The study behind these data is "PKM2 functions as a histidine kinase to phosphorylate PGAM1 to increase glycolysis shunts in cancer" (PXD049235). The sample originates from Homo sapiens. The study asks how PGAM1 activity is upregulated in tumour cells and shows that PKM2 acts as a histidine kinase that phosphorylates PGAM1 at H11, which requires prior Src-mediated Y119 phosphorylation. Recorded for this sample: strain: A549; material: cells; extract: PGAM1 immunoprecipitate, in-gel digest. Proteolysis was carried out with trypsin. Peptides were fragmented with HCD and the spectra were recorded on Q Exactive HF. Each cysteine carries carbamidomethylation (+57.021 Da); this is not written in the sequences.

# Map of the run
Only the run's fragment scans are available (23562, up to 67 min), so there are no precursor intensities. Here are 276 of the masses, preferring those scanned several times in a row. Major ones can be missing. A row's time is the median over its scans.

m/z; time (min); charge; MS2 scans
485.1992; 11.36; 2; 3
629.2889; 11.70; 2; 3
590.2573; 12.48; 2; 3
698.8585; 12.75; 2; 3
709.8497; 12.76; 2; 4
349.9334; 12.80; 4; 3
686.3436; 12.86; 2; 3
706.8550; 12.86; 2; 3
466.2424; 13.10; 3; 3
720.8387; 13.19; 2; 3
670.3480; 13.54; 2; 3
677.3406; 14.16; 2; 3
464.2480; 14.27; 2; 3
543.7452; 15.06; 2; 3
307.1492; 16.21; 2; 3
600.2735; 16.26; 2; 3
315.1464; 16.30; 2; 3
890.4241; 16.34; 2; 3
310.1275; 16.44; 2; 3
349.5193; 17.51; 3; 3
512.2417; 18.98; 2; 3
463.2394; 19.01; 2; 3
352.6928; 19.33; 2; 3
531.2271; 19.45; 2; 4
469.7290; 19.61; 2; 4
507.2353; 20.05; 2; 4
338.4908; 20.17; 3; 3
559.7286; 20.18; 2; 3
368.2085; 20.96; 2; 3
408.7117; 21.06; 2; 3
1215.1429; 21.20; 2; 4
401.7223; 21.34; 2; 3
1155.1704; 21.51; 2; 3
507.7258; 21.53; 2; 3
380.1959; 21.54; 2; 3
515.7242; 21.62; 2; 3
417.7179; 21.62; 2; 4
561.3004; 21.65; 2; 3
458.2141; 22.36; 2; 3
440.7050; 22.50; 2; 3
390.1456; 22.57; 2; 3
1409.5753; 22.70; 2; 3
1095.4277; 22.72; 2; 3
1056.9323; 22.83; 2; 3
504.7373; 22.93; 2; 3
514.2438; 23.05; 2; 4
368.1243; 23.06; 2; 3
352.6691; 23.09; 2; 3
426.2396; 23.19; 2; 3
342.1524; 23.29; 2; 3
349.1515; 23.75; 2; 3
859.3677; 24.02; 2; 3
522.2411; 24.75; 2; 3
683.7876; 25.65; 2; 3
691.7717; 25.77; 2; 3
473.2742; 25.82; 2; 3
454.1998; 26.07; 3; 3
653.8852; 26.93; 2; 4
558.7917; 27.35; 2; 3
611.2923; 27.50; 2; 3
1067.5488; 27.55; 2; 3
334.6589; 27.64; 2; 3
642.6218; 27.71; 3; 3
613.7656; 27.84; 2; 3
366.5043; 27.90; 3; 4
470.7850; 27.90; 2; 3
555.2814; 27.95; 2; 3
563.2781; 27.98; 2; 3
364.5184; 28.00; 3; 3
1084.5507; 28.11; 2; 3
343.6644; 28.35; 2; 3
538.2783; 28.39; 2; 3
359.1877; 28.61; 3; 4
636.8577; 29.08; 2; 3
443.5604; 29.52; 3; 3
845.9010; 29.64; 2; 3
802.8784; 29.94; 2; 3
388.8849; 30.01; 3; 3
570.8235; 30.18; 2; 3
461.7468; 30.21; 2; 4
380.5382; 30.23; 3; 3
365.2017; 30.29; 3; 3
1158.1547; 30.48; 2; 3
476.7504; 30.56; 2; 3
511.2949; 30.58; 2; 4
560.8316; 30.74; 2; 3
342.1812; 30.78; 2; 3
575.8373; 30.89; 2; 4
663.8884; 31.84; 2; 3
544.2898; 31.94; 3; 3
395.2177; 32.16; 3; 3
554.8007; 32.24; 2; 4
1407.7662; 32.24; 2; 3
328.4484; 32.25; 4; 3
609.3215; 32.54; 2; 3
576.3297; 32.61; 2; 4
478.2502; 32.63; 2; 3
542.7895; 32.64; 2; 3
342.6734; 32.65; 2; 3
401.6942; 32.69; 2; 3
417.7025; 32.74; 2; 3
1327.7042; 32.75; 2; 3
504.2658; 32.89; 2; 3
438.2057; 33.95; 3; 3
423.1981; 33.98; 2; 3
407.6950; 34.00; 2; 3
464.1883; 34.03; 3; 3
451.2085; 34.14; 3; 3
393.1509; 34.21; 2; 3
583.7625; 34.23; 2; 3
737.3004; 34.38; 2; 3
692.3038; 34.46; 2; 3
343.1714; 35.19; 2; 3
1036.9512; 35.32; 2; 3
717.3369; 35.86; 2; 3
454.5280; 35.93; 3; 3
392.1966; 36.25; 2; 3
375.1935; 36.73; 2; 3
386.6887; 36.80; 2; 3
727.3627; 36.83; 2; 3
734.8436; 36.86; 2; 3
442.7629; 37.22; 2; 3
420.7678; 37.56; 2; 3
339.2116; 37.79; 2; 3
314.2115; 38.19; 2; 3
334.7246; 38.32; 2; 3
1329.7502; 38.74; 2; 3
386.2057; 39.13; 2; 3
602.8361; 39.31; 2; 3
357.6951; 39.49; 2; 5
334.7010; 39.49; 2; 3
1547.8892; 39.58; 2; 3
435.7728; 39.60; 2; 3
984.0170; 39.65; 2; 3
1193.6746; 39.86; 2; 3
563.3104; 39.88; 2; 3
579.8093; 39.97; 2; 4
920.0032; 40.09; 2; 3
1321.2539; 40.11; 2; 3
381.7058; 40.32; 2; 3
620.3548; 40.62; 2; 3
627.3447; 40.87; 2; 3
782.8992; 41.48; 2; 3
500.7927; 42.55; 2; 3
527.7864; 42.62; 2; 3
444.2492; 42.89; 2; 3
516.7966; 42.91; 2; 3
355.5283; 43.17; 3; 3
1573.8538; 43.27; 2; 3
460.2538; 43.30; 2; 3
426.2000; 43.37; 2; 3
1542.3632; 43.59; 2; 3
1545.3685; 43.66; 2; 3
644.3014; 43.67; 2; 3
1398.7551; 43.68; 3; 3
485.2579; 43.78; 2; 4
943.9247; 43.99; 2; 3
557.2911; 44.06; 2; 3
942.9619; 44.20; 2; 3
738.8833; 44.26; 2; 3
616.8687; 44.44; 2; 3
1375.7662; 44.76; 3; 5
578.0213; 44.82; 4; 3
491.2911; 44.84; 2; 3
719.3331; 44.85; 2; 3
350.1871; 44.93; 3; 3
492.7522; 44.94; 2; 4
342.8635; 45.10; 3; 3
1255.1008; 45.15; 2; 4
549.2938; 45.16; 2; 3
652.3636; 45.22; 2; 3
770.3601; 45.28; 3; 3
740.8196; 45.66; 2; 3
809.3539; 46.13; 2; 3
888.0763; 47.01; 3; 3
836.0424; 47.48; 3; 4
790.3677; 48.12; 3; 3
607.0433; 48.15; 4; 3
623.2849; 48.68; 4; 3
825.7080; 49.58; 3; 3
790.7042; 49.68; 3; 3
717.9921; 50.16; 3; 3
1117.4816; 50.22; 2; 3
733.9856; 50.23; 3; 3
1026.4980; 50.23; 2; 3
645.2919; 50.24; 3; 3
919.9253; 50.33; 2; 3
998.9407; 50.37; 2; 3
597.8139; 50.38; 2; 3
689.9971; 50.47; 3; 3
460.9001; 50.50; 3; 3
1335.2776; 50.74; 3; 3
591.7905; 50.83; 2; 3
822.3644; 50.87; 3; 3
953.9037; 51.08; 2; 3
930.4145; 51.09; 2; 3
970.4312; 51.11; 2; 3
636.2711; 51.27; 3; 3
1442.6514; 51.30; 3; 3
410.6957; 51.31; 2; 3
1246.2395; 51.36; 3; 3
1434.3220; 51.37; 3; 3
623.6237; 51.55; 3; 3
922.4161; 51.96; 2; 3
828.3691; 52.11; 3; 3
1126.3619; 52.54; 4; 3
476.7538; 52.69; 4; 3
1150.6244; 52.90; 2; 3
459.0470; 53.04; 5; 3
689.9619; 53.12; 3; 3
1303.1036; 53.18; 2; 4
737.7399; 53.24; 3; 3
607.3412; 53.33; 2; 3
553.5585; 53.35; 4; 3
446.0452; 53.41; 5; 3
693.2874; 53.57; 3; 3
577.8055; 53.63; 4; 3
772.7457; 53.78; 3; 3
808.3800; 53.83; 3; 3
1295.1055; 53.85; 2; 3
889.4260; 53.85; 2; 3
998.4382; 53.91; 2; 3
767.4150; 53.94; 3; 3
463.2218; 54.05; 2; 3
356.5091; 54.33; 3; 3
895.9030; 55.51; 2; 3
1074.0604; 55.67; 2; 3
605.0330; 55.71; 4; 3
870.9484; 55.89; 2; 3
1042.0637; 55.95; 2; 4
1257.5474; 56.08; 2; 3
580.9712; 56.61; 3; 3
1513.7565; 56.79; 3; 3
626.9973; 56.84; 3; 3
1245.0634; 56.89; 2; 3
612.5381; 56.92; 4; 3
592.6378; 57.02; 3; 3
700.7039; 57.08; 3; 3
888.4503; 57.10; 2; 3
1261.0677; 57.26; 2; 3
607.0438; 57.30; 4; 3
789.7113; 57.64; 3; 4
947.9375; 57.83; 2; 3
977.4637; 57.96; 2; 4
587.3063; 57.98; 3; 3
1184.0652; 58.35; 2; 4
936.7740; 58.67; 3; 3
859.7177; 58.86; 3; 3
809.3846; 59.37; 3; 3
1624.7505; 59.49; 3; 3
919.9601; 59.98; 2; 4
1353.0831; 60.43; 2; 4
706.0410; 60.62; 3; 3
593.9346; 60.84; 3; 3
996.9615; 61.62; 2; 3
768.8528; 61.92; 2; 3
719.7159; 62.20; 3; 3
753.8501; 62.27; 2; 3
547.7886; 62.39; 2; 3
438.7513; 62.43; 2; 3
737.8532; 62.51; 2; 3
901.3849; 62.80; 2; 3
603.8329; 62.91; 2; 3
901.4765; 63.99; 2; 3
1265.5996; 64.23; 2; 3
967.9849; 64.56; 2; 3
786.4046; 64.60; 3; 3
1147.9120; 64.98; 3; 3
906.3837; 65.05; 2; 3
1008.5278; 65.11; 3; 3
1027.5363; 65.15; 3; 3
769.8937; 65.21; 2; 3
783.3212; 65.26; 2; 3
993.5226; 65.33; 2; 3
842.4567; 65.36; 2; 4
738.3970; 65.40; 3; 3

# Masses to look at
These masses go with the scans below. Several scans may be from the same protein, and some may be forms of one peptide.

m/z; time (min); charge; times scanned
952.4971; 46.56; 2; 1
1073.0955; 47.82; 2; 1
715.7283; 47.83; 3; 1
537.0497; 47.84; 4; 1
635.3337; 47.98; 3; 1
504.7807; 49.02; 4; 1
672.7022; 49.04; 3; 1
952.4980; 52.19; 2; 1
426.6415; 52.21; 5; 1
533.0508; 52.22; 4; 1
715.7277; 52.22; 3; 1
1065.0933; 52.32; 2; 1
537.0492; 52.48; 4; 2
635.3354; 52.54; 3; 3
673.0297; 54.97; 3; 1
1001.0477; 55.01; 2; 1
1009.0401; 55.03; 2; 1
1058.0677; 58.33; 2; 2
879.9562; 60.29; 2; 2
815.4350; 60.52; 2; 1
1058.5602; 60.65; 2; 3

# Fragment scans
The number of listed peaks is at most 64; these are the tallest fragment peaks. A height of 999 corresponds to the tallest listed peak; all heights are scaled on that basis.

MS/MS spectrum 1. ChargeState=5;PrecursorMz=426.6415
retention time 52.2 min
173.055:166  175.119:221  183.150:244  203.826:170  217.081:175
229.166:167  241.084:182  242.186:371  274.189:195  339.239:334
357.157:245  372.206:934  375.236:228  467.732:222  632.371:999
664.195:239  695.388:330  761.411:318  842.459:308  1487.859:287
Leading candidate: LKPIKPMQFLGDEETVRK, tentative, 60%
From: Phosphoglycerate mutase 1 (PGAM1, P18669), if the peptide is right
Labelled peaks: 173.06 (internal GD) | 242.19 (b2) | 339.24 (b3) | 357.16 (internal PMQ) | 372.21 (y6-H2O++) | 632.37 (y5) | 695.39 (internal PIKPMQ) | 761.41 (y6)

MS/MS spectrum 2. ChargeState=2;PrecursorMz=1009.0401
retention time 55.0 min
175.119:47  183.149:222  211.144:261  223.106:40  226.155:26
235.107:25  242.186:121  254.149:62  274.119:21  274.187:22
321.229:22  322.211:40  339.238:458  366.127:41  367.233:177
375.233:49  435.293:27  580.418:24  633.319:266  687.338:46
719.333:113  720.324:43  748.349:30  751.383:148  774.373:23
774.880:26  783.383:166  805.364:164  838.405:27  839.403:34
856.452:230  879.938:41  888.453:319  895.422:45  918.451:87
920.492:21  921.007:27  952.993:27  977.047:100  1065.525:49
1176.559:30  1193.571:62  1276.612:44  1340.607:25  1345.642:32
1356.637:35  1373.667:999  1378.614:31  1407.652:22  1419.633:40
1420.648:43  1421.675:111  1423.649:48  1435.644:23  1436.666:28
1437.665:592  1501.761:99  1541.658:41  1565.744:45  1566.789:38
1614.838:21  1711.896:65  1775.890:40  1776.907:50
Leading candidate: LKPIKPM[Oxidation]QFLGDEETVR, firm, 99%
From: Phosphoglycerate mutase 1 (PGAM1, P18669)
Labelled peaks: 175.12 (y1) | 183.15 (internal PI-CO) | 211.14 (internal PI) | 226.16 (internal KP) | 242.19 (b2) | 274.19 (y2) | 321.23 (b3-H2O) | 322.21 (b3-NH3) | 339.24 (b3) | 375.23 (y3) | 435.29 (b4-NH3) | 580.42 (b5) | 633.32 (y5) | 687.34 (y12-CH4SO++) | 719.33 (y12++) | 748.35 (y6) | 751.38 (y13-CH4SO++) | 774.37 (y13-H2O++) | 774.88 (y13-NH3++) | 783.38 (y13++) | 805.36 (y7) | 856.45 (y15-CH4SO++) | 879.94 (y15-NH3++) | 888.45 (y15++) | 918.45 (y8) | 977.05 (precursor-CH4SO++) | 1065.53 (y9) | 1176.56 (y10-NH3) | 1193.57 (y10) | 1276.61 (y11-CH4SO) | 1340.61 (y11) | 1373.67 (y12-CH4SO) | 1419.63 (y12-H2O) | 1420.65 (y12-NH3) | 1437.67 (y12) | 1501.76 (y13-CH4SO) | 1565.74 (y13) | 1614.84 (y14-CH4SO) | 1711.90 (y15-CH4SO) | 1775.89 (y15) | 1776.91 (y15 isotope)

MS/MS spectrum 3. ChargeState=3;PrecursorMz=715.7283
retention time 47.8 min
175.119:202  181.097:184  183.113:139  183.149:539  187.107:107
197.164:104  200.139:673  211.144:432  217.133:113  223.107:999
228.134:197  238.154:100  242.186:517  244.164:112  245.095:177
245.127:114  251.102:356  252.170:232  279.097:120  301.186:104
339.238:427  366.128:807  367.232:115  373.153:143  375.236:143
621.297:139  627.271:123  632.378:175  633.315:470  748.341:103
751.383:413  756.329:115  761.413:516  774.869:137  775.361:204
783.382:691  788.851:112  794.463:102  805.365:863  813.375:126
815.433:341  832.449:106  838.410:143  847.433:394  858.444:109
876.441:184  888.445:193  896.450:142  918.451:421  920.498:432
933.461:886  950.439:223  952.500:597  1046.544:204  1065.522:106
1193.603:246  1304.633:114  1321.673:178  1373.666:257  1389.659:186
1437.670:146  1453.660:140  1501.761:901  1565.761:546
Against scan 2, this peptide measures about 128.10 Da heavier. Shared peaks include scan 2's b2 and b3. Moved by the same mass: that scan's y5 to 761.41 (y6 here), y6 to 876.44 (y7 here), y7 to 933.46 (y8 here), y8 to 1046.54 (y9 here), y9 to 1193.60 (y10 here).
Leading candidate: LKPIKPM[Oxidation]QFLGDEETVRK, good, 90%; else LKPIKP[Oxidation]MQFLGDEETVRK, speculative, 10%
The peaks do not settle the modification site.
From: Phosphoglycerate mutase 1 (PGAM1, P18669)
Labelled peaks for the first candidate: 242.19 (b2) | 252.17 (y4++) | 339.24 (b3) | 373.15 (internal PM[Oxidation]Q) | 751.38 (y13-CH4SO++) | 761.41 (y6) | 774.87 (y13-NH3++) | 783.38 (y13++) | 815.43 (y14-CH4SO++) | 847.43 (y14++) | 876.44 (y7) | 920.50 (y16-CH4SO++) | 933.46 (y8) | 952.50 (y16++) | 1046.54 (y9) | 1193.60 (y10) | 1304.63 (y11-NH3) | 1321.67 (y11) | 1501.76 (y13-CH4SO) | 1565.76 (y13)

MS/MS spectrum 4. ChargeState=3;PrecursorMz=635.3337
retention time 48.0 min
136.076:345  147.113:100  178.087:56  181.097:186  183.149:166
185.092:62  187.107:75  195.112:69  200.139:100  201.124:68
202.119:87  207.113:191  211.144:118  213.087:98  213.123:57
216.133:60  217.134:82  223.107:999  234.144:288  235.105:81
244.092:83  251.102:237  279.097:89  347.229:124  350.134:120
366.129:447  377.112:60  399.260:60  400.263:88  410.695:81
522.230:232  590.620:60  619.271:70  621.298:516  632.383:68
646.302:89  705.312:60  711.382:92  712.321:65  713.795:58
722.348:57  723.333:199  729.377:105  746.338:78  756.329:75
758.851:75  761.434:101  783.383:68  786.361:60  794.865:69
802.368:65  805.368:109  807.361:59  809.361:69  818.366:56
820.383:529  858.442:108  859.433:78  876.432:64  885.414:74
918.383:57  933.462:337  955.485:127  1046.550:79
Compared with scan 3, the neutral mass is about 241.18 Da lighter. Shared peaks include scan 3's y7, y8, y9 and y13++.
Leading candidate: PIKPM[Oxidation]QFLGDEETVRK, fair, 80%
From: Phosphoglycerate mutase 1 (PGAM1, P18669), if the peptide is right
Labelled peaks: 147.11 (y1) | 183.15 (a2) | 211.14 (b2) | 632.38 (y5) | 711.38 (b6) | 783.38 (y13++) | 858.44 (b7) | 876.43 (y7) | 933.46 (y8) | 1046.55 (y9)

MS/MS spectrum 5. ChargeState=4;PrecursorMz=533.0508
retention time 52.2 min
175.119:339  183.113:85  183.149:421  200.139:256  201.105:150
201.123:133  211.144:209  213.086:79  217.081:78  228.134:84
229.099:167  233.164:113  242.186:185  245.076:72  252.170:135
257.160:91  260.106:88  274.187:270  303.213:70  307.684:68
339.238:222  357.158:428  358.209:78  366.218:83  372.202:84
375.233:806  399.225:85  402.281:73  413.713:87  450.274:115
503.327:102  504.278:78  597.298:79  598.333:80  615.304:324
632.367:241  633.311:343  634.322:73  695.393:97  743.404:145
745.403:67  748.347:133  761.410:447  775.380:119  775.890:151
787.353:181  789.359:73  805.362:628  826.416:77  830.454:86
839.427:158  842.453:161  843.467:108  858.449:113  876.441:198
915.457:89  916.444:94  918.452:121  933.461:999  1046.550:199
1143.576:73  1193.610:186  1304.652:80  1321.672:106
Relative to scan 3, the neutral mass is about 15.99 Da lighter. Recurring here: scan 3's b3, y4++, y6, y7, y8, y9, y10 and y11. Moved by the same mass, divided by the ion's charge: that scan's y13++ to 775.38, y14++ to 839.43.
Leading candidate: LKPIKPMQFLGDEETVRK, firm, 99%
From: Phosphoglycerate mutase 1 (PGAM1, P18669)
Labelled peaks: 242.19 (b2) | 252.17 (y4++) | 303.21 (y2) | 307.68 (y5-H2O++) | 339.24 (b3) | 357.16 (internal PMQ) | 372.20 (y6-H2O++) | 402.28 (y3) | 503.33 (y4) | 632.37 (y5) | 695.39 (internal PIKPMQ) | 743.40 (y6-H2O) | 761.41 (y6) | 775.38 (y13++) | 839.43 (y14++) | 876.44 (y7) | 915.46 (y8-H2O) | 916.44 (y8-NH3) | 933.46 (y8) | 1046.55 (y9) | 1193.61 (y10) | 1304.65 (y11-NH3) | 1321.67 (y11)

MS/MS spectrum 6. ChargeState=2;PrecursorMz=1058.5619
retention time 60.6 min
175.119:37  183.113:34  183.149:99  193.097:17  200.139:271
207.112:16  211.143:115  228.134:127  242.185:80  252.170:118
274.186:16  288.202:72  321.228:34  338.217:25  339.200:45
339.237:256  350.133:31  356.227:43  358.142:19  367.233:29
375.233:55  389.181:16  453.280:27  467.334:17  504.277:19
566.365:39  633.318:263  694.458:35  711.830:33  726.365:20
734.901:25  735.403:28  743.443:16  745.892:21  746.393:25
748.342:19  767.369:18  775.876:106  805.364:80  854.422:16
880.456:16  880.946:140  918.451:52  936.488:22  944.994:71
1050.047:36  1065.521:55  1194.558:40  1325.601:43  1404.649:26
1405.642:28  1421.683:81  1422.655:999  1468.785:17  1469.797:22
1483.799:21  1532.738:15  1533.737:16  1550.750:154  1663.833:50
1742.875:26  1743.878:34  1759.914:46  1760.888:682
Against scan 2, the neutral mass is about 99.04 Da heavier. The peaks in common include scan 2's y1, y2, y3, y5, y6, y7, y8 and y9.
Leading candidate: NLKPIKPMQ[Deamidated]FLGDEETVR, firm, 99%
From: Phosphoglycerate mutase 1 (PGAM1, P18669)
Labelled peaks: 175.12 (y1) | 183.15 (internal PI-CO) | 200.14 (a2) | 211.14 (internal PI) | 228.13 (b2) | 242.19 (internal LK) | 274.19 (y2) | 338.22 (b3-H2O) | 339.20 (b3-NH3) | 339.24 (internal LKP) | 356.23 (b3) | 358.14 (internal PMQ[Deamidated]) | 375.23 (y3) | 453.28 (b4) | 467.33 (internal KPIK) | 504.28 (y4) | 566.37 (b5) | 633.32 (y5) | 694.46 (b6) | 711.83 (y12++) | 748.34 (y6) | 767.37 (y13-NH3++) | 775.88 (y13++) | 805.36 (y7) | 880.95 (y15++) | 918.45 (y8) | 936.49 (y16-NH3++) | 944.99 (y16++) | 1050.05 (precursor-NH3++) | 1065.52 (y9) | 1194.56 (y10) | 1325.60 (y11) | 1404.65 (y12-H2O) | 1405.64 (y12-H2O isotope) | 1422.66 (y12) | 1483.80 (b13) | 1532.74 (y13-H2O) | 1533.74 (y13-H2O isotope) | 1550.75 (y13) | 1663.83 (y14) | 1742.88 (y15-H2O) | 1743.88 (y15-H2O isotope) | 1760.89 (y15)

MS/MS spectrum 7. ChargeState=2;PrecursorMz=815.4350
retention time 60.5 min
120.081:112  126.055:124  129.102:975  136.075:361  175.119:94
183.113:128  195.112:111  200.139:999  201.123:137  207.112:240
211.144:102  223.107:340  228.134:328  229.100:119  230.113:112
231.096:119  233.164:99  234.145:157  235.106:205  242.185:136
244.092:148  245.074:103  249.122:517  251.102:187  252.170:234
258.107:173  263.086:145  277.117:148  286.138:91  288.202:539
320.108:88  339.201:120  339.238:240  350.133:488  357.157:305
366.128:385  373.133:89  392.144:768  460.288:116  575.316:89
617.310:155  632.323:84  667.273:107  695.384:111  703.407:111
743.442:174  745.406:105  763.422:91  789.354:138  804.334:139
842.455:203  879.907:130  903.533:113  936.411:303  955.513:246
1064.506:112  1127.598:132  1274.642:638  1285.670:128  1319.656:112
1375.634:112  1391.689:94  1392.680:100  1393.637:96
Relative to scan 6, the neutral mass is about 486.25 Da lighter. Shared peaks include scan 6's b2. Shifted by that mass: scan 6's y12 to 936.41 (y8 here), y13 to 1064.51 (y9 here), y15 to 1274.64 (y11 here).
Leading candidate: NLKPIKPMQFLGDE, fair, 70%
From: Phosphoglycerate mutase 1 (PGAM1, P18669) (or a close relative), if the peptide is right
Labelled peaks: 120.08 (imm F) | 200.14 (a2) | 228.13 (b2) | 245.07 (y2-H2O) | 263.09 (y2) | 286.14 (internal LGD) | 320.11 (y3) | 339.20 (b3-NH3) | 339.24 (internal LKP) | 357.16 (internal PMQ) | 617.31 (internal PMQFL) | 695.38 (internal PIKPMQ) | 936.41 (y8) | 1064.51 (y9) | 1274.64 (y11)

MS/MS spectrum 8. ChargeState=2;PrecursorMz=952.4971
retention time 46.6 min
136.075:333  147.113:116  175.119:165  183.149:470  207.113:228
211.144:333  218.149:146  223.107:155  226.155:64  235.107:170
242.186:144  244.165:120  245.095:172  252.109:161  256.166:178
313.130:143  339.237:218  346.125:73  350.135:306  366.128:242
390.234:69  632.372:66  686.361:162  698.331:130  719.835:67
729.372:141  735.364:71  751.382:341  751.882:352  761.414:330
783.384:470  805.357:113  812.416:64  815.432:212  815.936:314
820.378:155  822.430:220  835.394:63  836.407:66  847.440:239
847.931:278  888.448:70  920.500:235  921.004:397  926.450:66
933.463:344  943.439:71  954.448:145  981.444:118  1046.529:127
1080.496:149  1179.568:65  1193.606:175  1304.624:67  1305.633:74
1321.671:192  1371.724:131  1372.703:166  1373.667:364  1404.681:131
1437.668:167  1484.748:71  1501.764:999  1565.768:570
Relative to scan 3, the neutral mass is about 241.18 Da lighter. The peaks in common include scan 3's y6, y8, y10, y11, y13, y13++ and y14++.
Leading candidate: PIKPM[Oxidation]QFLGDEETVRK, good, 95%
From: Phosphoglycerate mutase 1 (PGAM1, P18669)
Labelled peaks: 147.11 (y1) | 183.15 (a2) | 211.14 (b2) | 339.24 (b3) | 632.37 (y5) | 751.38 (y13-CH4SO++) | 751.88 (y13-CH4SO++ isotope) | 761.41 (y6) | 783.38 (y13++) | 815.43 (y14-CH4SO++) | 815.94 (y14-CH4SO++ isotope) | 847.44 (y14++) | 920.50 (precursor-CH4SO++) | 921.00 (precursor-CH4SO++ isotope) | 933.46 (y8) | 1193.61 (y10) | 1321.67 (y11) | 1501.76 (y13-CH4SO) | 1565.77 (y13)

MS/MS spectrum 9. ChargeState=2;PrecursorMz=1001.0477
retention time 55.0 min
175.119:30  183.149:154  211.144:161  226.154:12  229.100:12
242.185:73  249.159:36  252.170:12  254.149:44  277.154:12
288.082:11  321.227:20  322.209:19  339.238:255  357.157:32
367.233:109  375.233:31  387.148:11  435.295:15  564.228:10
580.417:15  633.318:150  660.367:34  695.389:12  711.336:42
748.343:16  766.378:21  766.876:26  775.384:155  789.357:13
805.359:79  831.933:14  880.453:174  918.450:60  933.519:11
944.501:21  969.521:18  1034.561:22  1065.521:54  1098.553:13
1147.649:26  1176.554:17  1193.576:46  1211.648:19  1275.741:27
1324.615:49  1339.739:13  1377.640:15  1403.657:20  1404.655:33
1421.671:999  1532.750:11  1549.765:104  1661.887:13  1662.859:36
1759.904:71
Compared with scan 2, this peptide measures about 15.98 Da lighter. Shared peaks include scan 2's y1, y3, y5, y6, y7, y8, y9 and y10. Moved by the same mass, divided by the ion's charge: that scan's y11 to 1324.62, y12 to 1421.67, y12++ to 711.34, y13 to 1549.77, y13++ to 775.38.
Leading candidate: LKPIKPMQFLGDEETVR, firm, 99%
From: Phosphoglycerate mutase 1 (PGAM1, P18669)
Labelled peaks: 175.12 (y1) | 183.15 (internal PI-CO) | 211.14 (internal PI) | 226.15 (internal KP) | 229.10 (internal PM) | 242.19 (b2) | 321.23 (b3-H2O) | 322.21 (b3-NH3) | 339.24 (b3) | 357.16 (internal PMQ) | 375.23 (y3) | 435.30 (b4-NH3) | 580.42 (b5) | 633.32 (y5) | 695.39 (internal PIKPMQ) | 711.34 (y12++) | 748.34 (y6) | 766.38 (y13-H2O++) | 766.88 (y13-NH3++) | 775.38 (y13++) | 805.36 (y7) | 831.93 (y14++) | 880.45 (y15++) | 918.45 (y8) | 944.50 (y16++) | 1065.52 (y9) | 1176.55 (y10-NH3) | 1193.58 (y10) | 1324.62 (y11) | 1403.66 (y12-H2O) | 1404.66 (y12-NH3) | 1421.67 (y12) | 1532.75 (y13-NH3) | 1549.77 (y13) | 1662.86 (y14) | 1759.90 (y15)

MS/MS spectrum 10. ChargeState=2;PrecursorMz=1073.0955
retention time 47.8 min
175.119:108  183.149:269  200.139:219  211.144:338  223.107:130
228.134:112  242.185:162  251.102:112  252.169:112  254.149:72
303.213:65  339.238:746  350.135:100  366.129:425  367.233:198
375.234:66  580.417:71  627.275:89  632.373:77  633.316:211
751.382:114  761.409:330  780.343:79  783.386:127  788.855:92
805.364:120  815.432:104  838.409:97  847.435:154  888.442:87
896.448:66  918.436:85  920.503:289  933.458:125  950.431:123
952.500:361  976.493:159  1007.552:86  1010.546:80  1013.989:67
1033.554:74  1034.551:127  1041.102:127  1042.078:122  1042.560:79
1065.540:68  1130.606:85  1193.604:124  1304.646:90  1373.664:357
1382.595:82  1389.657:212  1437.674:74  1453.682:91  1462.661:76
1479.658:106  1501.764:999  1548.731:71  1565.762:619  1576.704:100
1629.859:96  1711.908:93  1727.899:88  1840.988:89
The same neutral mass as scan 3, in a different charge state and at about the same time. Shared peaks include that scan's b3, y6, y8, y10, y13, y13++, y14++ and y16++.
Leading candidate: LKPIKPM[Oxidation]QFLGDEETVRK, good, 90%; else LKPIKP[Oxidation]MQFLGDEETVRK, speculative, 5%
The peaks do not settle the modification site.
From: Phosphoglycerate mutase 1 (PGAM1, P18669)
Labelled peaks for the first candidate: 242.19 (b2) | 303.21 (y2) | 339.24 (b3) | 580.42 (b5) | 632.37 (y5) | 751.38 (y13-CH4SO++) | 761.41 (y6) | 783.39 (y13++) | 815.43 (y14-CH4SO++) | 847.44 (y14++) | 920.50 (y16-CH4SO++) | 933.46 (y8) | 952.50 (y16++) | 1007.55 (y17-H2O++) | 1193.60 (y10) | 1304.65 (y11-NH3) | 1501.76 (y13-CH4SO) | 1548.73 (y13-NH3) | 1565.76 (y13) | 1629.86 (y14-CH4SO)

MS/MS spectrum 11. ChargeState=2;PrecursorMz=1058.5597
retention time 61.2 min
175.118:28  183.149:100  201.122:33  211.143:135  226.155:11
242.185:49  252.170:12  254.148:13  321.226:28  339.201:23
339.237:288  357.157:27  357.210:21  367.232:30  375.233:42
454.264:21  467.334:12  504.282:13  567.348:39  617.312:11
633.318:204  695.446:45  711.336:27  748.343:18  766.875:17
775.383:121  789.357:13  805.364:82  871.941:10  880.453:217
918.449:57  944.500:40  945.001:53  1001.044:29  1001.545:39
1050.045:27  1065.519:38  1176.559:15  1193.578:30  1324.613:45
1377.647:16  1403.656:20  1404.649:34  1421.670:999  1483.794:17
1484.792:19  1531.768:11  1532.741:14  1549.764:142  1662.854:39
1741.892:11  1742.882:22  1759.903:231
The same precursor as scan 6. A modification may sit on another residue here, which would move the fragments between the two sites. The peaks in common include scan 6's y1, y3, y4, y5, y6, y7, y8 and y9.
Leading candidate: N[Deamidated]LKPIKPMQFLGDEETVR, firm, 98%
From: Phosphoglycerate mutase 1 (PGAM1, P18669)
Labelled peaks: 175.12 (y1) | 183.15 (internal PI-CO) | 201.12 (a2) | 211.14 (internal PI) | 226.16 (internal KP) | 242.19 (internal LK) | 339.20 (b3-H2O) | 339.24 (internal LKP) | 357.16 (internal PMQ) | 357.21 (b3) | 375.23 (y3) | 454.26 (b4) | 467.33 (internal KPIK) | 504.28 (y4) | 567.35 (b5) | 617.31 (internal PMQFL) | 633.32 (y5) | 695.45 (b6) | 711.34 (y12++) | 748.34 (y6) | 766.88 (y13-NH3++) | 775.38 (y13++) | 805.36 (y7) | 871.94 (y15-NH3++) | 880.45 (y15++) | 918.45 (y8) | 944.50 (y16++) | 945.00 (y16++ isotope) | 1001.04 (y17++) | 1001.55 (y17++ isotope) | 1050.05 (precursor-NH3++) | 1065.52 (y9) | 1176.56 (y10-NH3) | 1193.58 (y10) | 1324.61 (y11) | 1403.66 (y12-H2O) | 1404.65 (y12-NH3) | 1421.67 (y12) | 1483.79 (b13) | 1484.79 (b13 isotope) | 1531.77 (y13-H2O) | 1532.74 (y13-NH3) | 1549.76 (y13) | 1662.85 (y14) | 1741.89 (b15) | 1742.88 (y15-NH3) | 1759.90 (y15)

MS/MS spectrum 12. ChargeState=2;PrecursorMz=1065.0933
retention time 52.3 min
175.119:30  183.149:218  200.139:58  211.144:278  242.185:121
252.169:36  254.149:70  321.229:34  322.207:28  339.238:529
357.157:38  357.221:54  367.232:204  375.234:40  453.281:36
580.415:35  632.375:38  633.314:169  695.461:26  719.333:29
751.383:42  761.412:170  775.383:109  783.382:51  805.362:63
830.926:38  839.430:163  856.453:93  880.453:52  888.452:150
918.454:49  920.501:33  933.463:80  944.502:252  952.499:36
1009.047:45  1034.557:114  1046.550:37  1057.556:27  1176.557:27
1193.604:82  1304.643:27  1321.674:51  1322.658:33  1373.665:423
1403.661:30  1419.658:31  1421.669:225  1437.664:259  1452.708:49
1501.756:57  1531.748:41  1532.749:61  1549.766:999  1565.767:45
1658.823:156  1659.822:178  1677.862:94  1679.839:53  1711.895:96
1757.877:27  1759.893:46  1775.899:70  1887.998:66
Same neutral mass as scan 5, in a different charge state and at about the same time. Shared peaks include that scan's y5, y6, y8, y9, y10, y11, y13++ and y14++.
Leading candidate: LKPIKPMQFLGDEETVRK, firm, 99%
From: Phosphoglycerate mutase 1 (PGAM1, P18669)
Labelled peaks: 183.15 (internal PI-CO) | 211.14 (internal PI) | 242.19 (b2) | 321.23 (b3-H2O) | 322.21 (b3-NH3) | 339.24 (b3) | 357.16 (internal PMQ) | 357.22 (internal TVR) | 580.42 (b5) | 632.38 (y5) | 761.41 (y6) | 775.38 (y13++) | 830.93 (y14-NH3++) | 839.43 (y14++) | 933.46 (y8) | 944.50 (y16++) | 1046.55 (y9) | 1193.60 (y10) | 1304.64 (y11-NH3) | 1321.67 (y11) | 1452.71 (y12) | 1531.75 (y13-H2O) | 1532.75 (y13-NH3) | 1549.77 (y13) | 1677.86 (y14) | 1888.00 (y16)

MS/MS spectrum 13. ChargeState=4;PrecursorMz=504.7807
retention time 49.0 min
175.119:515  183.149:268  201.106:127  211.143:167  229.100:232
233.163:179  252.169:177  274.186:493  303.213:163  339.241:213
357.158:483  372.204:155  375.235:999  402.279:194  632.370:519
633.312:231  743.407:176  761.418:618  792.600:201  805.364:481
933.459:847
Compared with scan 12, the neutral mass is about 113.08 Da lighter. Shared peaks include that scan's y5, y6 and y8.
Leading candidate: KPIKPMQFLGDEETVRK, good, 90%
From: Phosphoglycerate mutase 1 (PGAM1, P18669)
Labelled peaks: 183.15 (internal PI-CO) | 201.11 (internal PM-CO) | 211.14 (internal PI) | 229.10 (internal PM) | 252.17 (y4++) | 274.19 (b5-NH3++) | 303.21 (y2) | 339.24 (b3) | 357.16 (internal PMQ) | 372.20 (y6-H2O++) | 402.28 (y3) | 632.37 (y5) | 743.41 (y6-H2O) | 761.42 (y6) | 933.46 (y8)

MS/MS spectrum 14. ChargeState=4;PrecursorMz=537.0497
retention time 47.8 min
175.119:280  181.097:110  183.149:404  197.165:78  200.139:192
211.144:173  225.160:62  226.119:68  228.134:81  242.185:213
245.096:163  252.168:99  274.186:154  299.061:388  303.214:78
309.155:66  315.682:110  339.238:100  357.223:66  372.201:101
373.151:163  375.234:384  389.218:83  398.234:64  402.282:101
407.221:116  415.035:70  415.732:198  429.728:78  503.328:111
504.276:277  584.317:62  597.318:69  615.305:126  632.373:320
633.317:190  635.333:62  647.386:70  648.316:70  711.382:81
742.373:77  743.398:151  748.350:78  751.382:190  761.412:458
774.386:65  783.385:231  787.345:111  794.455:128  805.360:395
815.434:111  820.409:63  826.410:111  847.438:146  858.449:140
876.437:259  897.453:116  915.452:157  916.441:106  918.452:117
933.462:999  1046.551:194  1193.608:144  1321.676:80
The same neutral mass as scan 3, in a different charge state and at about the same time. The peaks in common include that scan's y6, y7, y8, y9, y10, y11, y13++ and y14++.
Leading candidate: LKPIKPM[Oxidation]QFLGDEETVRK, good, 95%; else LKPIKP[Oxidation]MQFLGDEETVRK, speculative, 5%
The peaks do not settle the modification site.
From: Phosphoglycerate mutase 1 (PGAM1, P18669)
Labelled peaks for the first candidate: 183.15 (internal PI-CO) | 211.14 (internal PI) | 225.16 (b2-NH3) | 242.19 (b2) | 245.10 (internal PM[Oxidation]) | 252.17 (y4++) | 303.21 (y2) | 339.24 (b3) | 357.22 (internal TVR) | 372.20 (y6-H2O++) | 373.15 (internal PM[Oxidation]Q) | 389.22 (internal QFL) | 402.28 (y3) | 503.33 (y4) | 597.32 (y10++) | 632.37 (y5) | 635.33 (y16+++) | 711.38 (internal PIKPM[Oxidation]Q) | 743.40 (y6-H2O) | 751.38 (y13-CH4SO++) | 761.41 (y6) | 774.39 (y13-H2O++) | 783.39 (y13++) | 815.43 (y14-CH4SO++) | 847.44 (y14++) | 876.44 (y7) | 915.45 (y8-H2O) | 916.44 (y8-NH3) | 933.46 (y8) | 1046.55 (y9) | 1193.61 (y10) | 1321.68 (y11)

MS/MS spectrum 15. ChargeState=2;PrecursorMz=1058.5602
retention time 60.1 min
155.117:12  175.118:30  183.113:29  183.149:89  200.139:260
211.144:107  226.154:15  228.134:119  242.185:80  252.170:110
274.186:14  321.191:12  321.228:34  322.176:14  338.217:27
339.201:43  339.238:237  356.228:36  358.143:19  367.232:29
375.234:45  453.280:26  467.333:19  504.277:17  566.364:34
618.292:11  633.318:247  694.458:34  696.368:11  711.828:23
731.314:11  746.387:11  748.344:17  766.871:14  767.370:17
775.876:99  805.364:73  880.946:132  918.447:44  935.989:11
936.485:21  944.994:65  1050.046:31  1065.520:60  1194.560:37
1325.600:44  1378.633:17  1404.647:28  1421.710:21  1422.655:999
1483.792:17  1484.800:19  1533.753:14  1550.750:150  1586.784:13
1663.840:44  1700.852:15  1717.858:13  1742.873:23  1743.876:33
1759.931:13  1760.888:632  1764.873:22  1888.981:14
The same precursor as scan 11. A modification may sit on another residue here, which would move the fragments between the two sites. The peaks in common include that scan's y1, y3, y4, y5, y6, y7, y8 and y9.
Leading candidate: NLKPIKPMQ[Deamidated]FLGDEETVR, firm, 99%
From: Phosphoglycerate mutase 1 (PGAM1, P18669)
Labelled peaks: 175.12 (y1) | 183.15 (internal PI-CO) | 200.14 (a2) | 211.14 (internal PI) | 226.15 (internal KP) | 228.13 (b2) | 242.19 (internal LK) | 274.19 (y2) | 338.22 (b3-H2O) | 339.20 (b3-NH3) | 339.24 (internal LKP) | 356.23 (b3) | 358.14 (internal PMQ[Deamidated]) | 375.23 (y3) | 453.28 (b4) | 467.33 (internal KPIK) | 504.28 (y4) | 566.36 (b5) | 618.29 (internal PMQ[Deamidated]FL) | 633.32 (y5) | 694.46 (b6) | 696.37 (internal PIKPMQ[Deamidated]) | 711.83 (y12++) | 731.31 (y6-NH3) | 748.34 (y6) | 766.87 (y13-H2O++) | 767.37 (y13-NH3++) | 775.88 (y13++) | 805.36 (y7) | 880.95 (y15++) | 918.45 (y8) | 935.99 (y16-H2O++) | 936.49 (y16-NH3++) | 944.99 (y16++) | 1050.05 (precursor-NH3++) | 1065.52 (y9) | 1194.56 (y10) | 1325.60 (y11) | 1404.65 (y12-H2O) | 1422.66 (y12) | 1483.79 (b13) | 1484.80 (b13 isotope) | 1550.75 (y13) | 1663.84 (y14) | 1742.87 (y15-H2O) | 1743.88 (y15-H2O isotope) | 1760.89 (y15) | 1888.98 (y16)

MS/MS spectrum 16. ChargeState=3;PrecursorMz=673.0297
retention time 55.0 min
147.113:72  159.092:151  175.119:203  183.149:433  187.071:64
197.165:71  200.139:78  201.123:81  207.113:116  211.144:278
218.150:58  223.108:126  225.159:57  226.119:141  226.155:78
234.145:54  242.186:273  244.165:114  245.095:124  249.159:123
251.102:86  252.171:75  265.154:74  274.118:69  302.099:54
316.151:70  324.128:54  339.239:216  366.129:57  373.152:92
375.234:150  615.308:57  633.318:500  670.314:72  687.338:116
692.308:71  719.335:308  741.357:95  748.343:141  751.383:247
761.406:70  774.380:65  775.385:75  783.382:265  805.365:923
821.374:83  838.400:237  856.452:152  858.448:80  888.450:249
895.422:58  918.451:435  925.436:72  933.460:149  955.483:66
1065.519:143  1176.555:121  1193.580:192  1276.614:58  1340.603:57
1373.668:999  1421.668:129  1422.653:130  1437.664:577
Same neutral mass as scan 2, at another charge and at about the same time. Shared peaks include that scan's y8, y9, y10, y11, y12, y12++, y13++ and y15++.
Leading candidate: LKPIKPM[Oxidation]QFLGDEETVR, good, 90%; else LKPIKP[Oxidation]MQFLGDEETVR, speculative, 5%
The peaks do not settle the modification site.
From: Phosphoglycerate mutase 1 (PGAM1, P18669)
Labelled peaks for the first candidate: 175.12 (y1) | 183.15 (internal PI-CO) | 201.12 (internal TV) | 211.14 (internal PI) | 218.15 (b4-NH3++) | 225.16 (b2-NH3) | 226.16 (internal KP) | 242.19 (b2) | 245.10 (internal PM[Oxidation]) | 302.10 (internal GDE) | 339.24 (b3) | 373.15 (internal PM[Oxidation]Q) | 375.23 (y3) | 615.31 (y5-H2O) | 633.32 (y5) | 687.34 (y12-CH4SO++) | 719.34 (y12++) | 748.34 (y6) | 751.38 (y13-CH4SO++) | 774.38 (y13-H2O++) | 783.38 (y13++) | 805.37 (y7) | 856.45 (y15-CH4SO++) | 888.45 (y15++) | 918.45 (y8) | 1065.52 (y9) | 1176.56 (y10-NH3) | 1193.58 (y10) | 1276.61 (y11-CH4SO) | 1340.60 (y11) | 1373.67 (y12-CH4SO) | 1437.66 (y12)

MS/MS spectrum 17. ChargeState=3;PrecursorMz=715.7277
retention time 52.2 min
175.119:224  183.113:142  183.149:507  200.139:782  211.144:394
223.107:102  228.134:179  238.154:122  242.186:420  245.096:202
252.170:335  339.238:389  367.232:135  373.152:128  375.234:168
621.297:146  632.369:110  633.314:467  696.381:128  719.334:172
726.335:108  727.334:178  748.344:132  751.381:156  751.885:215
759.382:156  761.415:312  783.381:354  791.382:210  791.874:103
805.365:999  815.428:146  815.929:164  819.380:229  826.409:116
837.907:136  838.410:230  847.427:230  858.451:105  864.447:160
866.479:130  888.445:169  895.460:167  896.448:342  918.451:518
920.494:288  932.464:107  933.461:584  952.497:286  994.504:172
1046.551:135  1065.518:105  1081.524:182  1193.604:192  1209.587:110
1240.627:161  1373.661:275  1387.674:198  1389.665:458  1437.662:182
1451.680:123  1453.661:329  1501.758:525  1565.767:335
The same precursor as scan 3, but 4 min later. The peaks in common include scan 3's y6, y8, y9, y10, y13, y13++, y14++ and y16++.
Leading candidate: LKPIKPM[Oxidation]QFLGDEETVRK, good, 95%
From: Phosphoglycerate mutase 1 (PGAM1, P18669)
Labelled peaks: 242.19 (b2) | 252.17 (y4++) | 339.24 (b3) | 373.15 (internal PM[Oxidation]Q) | 632.37 (y5) | 726.34 (y12-NH3++) | 751.38 (y13-CH4SO++) | 751.89 (y13-CH4SO++ isotope) | 761.42 (y6) | 783.38 (y13++) | 815.43 (y14-CH4SO++) | 815.93 (y14-CH4SO++ isotope) | 847.43 (y14++) | 895.46 (y15-NH3++) | 920.49 (y16-CH4SO++) | 933.46 (y8) | 952.50 (y16++) | 1046.55 (y9) | 1193.60 (y10) | 1451.68 (y12-NH3) | 1501.76 (y13-CH4SO) | 1565.77 (y13)

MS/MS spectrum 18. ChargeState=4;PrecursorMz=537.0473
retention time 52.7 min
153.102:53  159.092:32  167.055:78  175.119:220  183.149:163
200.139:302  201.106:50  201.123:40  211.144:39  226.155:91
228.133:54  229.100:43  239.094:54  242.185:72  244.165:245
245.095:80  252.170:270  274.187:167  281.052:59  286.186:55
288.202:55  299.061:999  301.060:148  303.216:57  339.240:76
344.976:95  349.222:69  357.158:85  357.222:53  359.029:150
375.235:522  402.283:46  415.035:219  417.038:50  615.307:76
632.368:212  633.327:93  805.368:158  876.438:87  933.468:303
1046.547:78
The same neutral mass as scan 17, at another charge. Recurring here: scan 17's b2, b3, y4++, y5, y8 and y9.
Leading candidate: LKPIKPM[Oxidation]QFLGDEETVRK, good, 95%
From: Phosphoglycerate mutase 1 (PGAM1, P18669)
Labelled peaks: 242.19 (b2) | 252.17 (y4++) | 286.19 (y2-NH3) | 303.22 (y2) | 339.24 (b3) | 357.22 (internal TVR) | 402.28 (y3) | 632.37 (y5) | 876.44 (y7) | 933.47 (y8) | 1046.55 (y9)

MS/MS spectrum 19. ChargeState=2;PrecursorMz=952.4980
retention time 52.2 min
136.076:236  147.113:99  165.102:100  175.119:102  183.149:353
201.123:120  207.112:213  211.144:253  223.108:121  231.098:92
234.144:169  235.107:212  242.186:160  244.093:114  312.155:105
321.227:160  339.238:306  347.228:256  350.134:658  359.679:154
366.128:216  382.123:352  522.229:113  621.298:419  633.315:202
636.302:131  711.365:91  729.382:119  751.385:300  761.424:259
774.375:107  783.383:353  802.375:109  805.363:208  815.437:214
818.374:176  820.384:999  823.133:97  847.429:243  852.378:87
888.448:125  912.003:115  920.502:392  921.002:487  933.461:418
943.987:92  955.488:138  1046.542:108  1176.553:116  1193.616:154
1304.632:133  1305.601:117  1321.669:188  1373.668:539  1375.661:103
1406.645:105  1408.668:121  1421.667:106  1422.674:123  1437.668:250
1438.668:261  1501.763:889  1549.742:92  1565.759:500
Same precursor as scan 8, but 6 min later. Recurring here: that scan's b3, y1, y8, y10, y11, y13, y13++ and y14++.
Leading candidate: PIKPM[Oxidation]QFLGDEETVRK, good, 90%; else PIKP[Oxidation]MQFLGDEETVRK, speculative, 5%
The peaks do not settle the modification site.
From: Phosphoglycerate mutase 1 (PGAM1, P18669)
Labelled peaks for the first candidate: 147.11 (y1) | 183.15 (a2) | 211.14 (b2) | 321.23 (b3-H2O) | 339.24 (b3) | 751.39 (y13-CH4SO++) | 774.38 (y13-H2O++) | 783.38 (y13++) | 815.44 (y14-CH4SO++) | 847.43 (y14++) | 920.50 (precursor-CH4SO++) | 921.00 (precursor-CH4SO++ isotope) | 933.46 (y8) | 943.99 (precursor-NH3++) | 1046.54 (y9) | 1193.62 (y10) | 1304.63 (y11-NH3) | 1321.67 (y11) | 1501.76 (y13-CH4SO) | 1565.76 (y13)

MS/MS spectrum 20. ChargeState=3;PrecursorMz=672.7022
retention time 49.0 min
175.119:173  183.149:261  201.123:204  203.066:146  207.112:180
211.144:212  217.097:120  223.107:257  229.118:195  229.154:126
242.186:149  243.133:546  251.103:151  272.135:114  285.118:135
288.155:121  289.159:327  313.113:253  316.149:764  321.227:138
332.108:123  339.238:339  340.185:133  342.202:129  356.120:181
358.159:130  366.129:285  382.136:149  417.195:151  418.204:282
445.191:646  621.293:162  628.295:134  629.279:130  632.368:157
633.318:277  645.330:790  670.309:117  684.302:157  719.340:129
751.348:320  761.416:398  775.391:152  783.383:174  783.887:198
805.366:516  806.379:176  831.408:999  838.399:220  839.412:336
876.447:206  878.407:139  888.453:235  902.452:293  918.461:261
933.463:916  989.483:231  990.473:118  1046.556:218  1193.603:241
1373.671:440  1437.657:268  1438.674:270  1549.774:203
The same neutral mass as scan 13, in a different charge state and at about the same time. Shared peaks include scan 13's b3, y5, y6 and y8.
Leading candidate: KPIKPMQFLGDEETVRK, firm, 99%
From: Phosphoglycerate mutase 1 (PGAM1, P18669)
Labelled peaks: 321.23 (b3-H2O) | 339.24 (b3) | 632.37 (y5) | 761.42 (y6) | 775.39 (y13++) | 876.45 (y7) | 933.46 (y8) | 1046.56 (y9) | 1193.60 (y10) | 1549.77 (y13)

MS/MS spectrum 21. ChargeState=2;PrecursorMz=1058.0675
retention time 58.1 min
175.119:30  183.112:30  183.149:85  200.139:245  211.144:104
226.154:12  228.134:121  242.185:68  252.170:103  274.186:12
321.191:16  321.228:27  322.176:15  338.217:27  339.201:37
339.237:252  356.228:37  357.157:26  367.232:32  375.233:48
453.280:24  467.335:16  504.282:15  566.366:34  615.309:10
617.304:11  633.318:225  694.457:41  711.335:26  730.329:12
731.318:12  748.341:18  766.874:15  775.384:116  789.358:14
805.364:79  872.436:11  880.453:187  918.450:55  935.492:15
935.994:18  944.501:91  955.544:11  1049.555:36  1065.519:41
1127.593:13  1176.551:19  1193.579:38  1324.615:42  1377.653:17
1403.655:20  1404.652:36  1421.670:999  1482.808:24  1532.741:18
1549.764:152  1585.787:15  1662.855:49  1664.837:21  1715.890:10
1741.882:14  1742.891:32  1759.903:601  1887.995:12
Against scan 11, the neutral mass is about 0.98 Da lighter. Shared peaks include that scan's y12, y12++, y13, y13++, y14, y15, y15++ and y16++. Shifted by that mass: scan 11's b3 to 356.23, b4 to 453.28, b5 to 566.37, b6 to 694.46, b13 to 1482.81.
Leading candidate: NLKPIKPMQFLGDEETVR, firm, 99%
From: Phosphoglycerate mutase 1 (PGAM1, P18669)
Labelled peaks: 175.12 (y1) | 183.15 (internal PI-CO) | 200.14 (a2) | 211.14 (internal PI) | 226.15 (internal KP) | 228.13 (b2) | 242.19 (internal LK) | 274.19 (y2) | 338.22 (b3-H2O) | 339.20 (b3-NH3) | 339.24 (internal LKP) | 356.23 (b3) | 357.16 (internal PMQ) | 375.23 (y3) | 453.28 (b4) | 467.34 (internal KPIK) | 566.37 (b5) | 615.31 (y5-H2O) | 633.32 (y5) | 694.46 (b6) | 711.34 (y12++) | 730.33 (y6-H2O) | 731.32 (y6-NH3) | 748.34 (y6) | 766.87 (y13-NH3++) | 775.38 (y13++) | 805.36 (y7) | 880.45 (y15++) | 918.45 (y8) | 935.49 (y16-H2O++) | 935.99 (y16-NH3++) | 944.50 (y16++) | 1049.56 (precursor-NH3++) | 1065.52 (y9) | 1176.55 (y10-NH3) | 1193.58 (y10) | 1324.62 (y11) | 1403.66 (y12-H2O) | 1404.65 (y12-NH3) | 1421.67 (y12) | 1482.81 (b13) | 1532.74 (y13-NH3) | 1549.76 (y13) | 1662.86 (y14) | 1741.88 (y15-H2O) | 1759.90 (y15) | 1888.00 (y16)

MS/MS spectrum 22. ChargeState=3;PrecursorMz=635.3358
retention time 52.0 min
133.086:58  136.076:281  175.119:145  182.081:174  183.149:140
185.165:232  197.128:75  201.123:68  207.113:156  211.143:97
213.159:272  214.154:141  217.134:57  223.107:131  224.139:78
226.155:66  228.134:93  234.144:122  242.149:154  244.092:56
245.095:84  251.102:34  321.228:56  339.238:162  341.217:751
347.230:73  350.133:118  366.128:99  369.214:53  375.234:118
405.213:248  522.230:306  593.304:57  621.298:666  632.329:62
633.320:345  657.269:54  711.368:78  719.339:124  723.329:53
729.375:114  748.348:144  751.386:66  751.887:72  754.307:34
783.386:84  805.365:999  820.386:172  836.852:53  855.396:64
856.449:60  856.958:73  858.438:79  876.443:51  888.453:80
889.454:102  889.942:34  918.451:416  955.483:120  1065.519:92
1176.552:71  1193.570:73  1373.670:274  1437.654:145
Relative to scan 2, this peptide measures about 113.08 Da lighter. Shared peaks include scan 2's y7, y8, y9, y10, y12, y12++, y13++ and y15++. Shifted by that mass: scan 2's b3 to 226.16 (b2 here).
Leading candidate: KPIKPM[Oxidation]QFLGDEETVR, good, 90%; else KPIKP[Oxidation]MQFLGDEETVR, speculative, 10%
The peaks do not settle the modification site.
From: Phosphoglycerate mutase 1 (PGAM1, P18669)
Labelled peaks for the first candidate: 175.12 (y1) | 226.16 (b2) | 321.23 (b3-H2O) | 339.24 (b3) | 375.23 (y3) | 633.32 (y5) | 719.34 (y12++) | 748.35 (y6) | 751.39 (y13-CH4SO++) | 751.89 (y13-CH4SO++ isotope) | 783.39 (y13++) | 805.37 (y7) | 856.45 (y15-CH4SO++) | 856.96 (y15-CH4SO++ isotope) | 888.45 (y15++) | 918.45 (y8) | 1065.52 (y9) | 1176.55 (y10-NH3) | 1193.57 (y10) | 1373.67 (y12-CH4SO) | 1437.65 (y12)

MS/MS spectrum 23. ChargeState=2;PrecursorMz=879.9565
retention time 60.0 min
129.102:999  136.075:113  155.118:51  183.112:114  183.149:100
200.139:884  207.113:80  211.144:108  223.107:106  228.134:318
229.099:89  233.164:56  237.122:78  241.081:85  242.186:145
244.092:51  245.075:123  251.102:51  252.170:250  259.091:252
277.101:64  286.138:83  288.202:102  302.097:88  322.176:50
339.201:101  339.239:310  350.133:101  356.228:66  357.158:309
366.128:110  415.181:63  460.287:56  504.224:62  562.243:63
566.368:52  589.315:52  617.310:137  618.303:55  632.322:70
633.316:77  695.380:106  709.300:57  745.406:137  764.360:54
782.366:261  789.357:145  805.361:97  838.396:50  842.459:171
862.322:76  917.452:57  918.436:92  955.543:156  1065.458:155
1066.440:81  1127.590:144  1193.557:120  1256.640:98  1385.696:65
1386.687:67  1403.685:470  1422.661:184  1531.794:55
Relative to scan 21, the neutral mass is about 356.22 Da lighter. Shared peaks include scan 21's b2, b3 and b5. Moved by the same mass: that scan's y5 to 277.10 (y2 here), y9 to 709.30 (y6 here), y12 to 1065.46 (y9 here), y13 to 1193.56 (y10 here), y15 to 1403.69 (y12 here).
Leading candidate: NLKPIKPMQFLGDEE, firm, 99%
From: Phosphoglycerate mutase 1 (PGAM1, P18669) (or a close relative)
Labelled peaks: 200.14 (a2) | 228.13 (b2) | 259.09 (y2-H2O) | 277.10 (y2) | 286.14 (internal LGD) | 302.10 (internal GDE) | 339.20 (b3-NH3) | 339.24 (internal LKP) | 356.23 (b3) | 357.16 (internal PMQ) | 415.18 (internal LGDE) | 504.22 (internal PMQF) | 562.24 (y5) | 566.37 (b5) | 617.31 (internal PMQFL) | 709.30 (y6) | 1065.46 (y9) | 1193.56 (y10) | 1385.70 (y12-H2O) | 1386.69 (y12-NH3) | 1403.69 (y12) | 1531.79 (y13)

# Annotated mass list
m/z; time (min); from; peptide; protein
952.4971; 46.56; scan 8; PIKPM[Oxidation]QFLGDEETVRK; PGAM1
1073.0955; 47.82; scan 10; LKPIKPM[Oxidation]QFLGDEETVRK (site uncertain); PGAM1
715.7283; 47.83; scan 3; LKPIKPM[Oxidation]QFLGDEETVRK (site uncertain); PGAM1
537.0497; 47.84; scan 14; LKPIKPM[Oxidation]QFLGDEETVRK (site uncertain); PGAM1
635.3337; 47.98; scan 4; PIKPM[Oxidation]QFLGDEETVRK (uncertain); PGAM1, if the peptide is right
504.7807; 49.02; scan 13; KPIKPMQFLGDEETVRK; PGAM1
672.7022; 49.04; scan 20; KPIKPMQFLGDEETVRK; PGAM1
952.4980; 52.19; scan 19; PIKPM[Oxidation]QFLGDEETVRK (site uncertain); PGAM1
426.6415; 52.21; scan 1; LKPIKPMQFLGDEETVRK (uncertain); PGAM1, if the peptide is right
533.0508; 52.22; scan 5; LKPIKPMQFLGDEETVRK; PGAM1
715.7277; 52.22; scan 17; LKPIKPM[Oxidation]QFLGDEETVRK; PGAM1
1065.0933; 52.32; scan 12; LKPIKPMQFLGDEETVRK; PGAM1
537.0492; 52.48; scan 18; LKPIKPM[Oxidation]QFLGDEETVRK; PGAM1
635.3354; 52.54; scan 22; KPIKPM[Oxidation]QFLGDEETVR (site uncertain); PGAM1
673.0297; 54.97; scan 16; LKPIKPM[Oxidation]QFLGDEETVR (site uncertain); PGAM1
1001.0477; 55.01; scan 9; LKPIKPMQFLGDEETVR; PGAM1
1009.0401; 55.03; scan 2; LKPIKPM[Oxidation]QFLGDEETVR; PGAM1
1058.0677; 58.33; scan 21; NLKPIKPMQFLGDEETVR; PGAM1
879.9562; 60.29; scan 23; NLKPIKPMQFLGDEE; PGAM1 (or a close relative)
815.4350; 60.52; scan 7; NLKPIKPMQFLGDE (uncertain); PGAM1 (or a close relative), if the peptide is right
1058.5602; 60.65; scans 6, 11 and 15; NLKPIKPMQ[Deamidated]FLGDEETVR; PGAM1

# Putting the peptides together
- Scans 2, 3, 5, 6, 8, 9, 10, 11, 12, 13, 14, 15, 16, 17, 18, 19, 20, 21, 22 and 23: 7 peptides of Phosphoglycerate mutase 1 (PGAM1, P18669). These scans cover residues 223-241 of its 254 residues. 1 of the peptides could also come from a close relative. Scans 1, 4 and 7 may belong here too.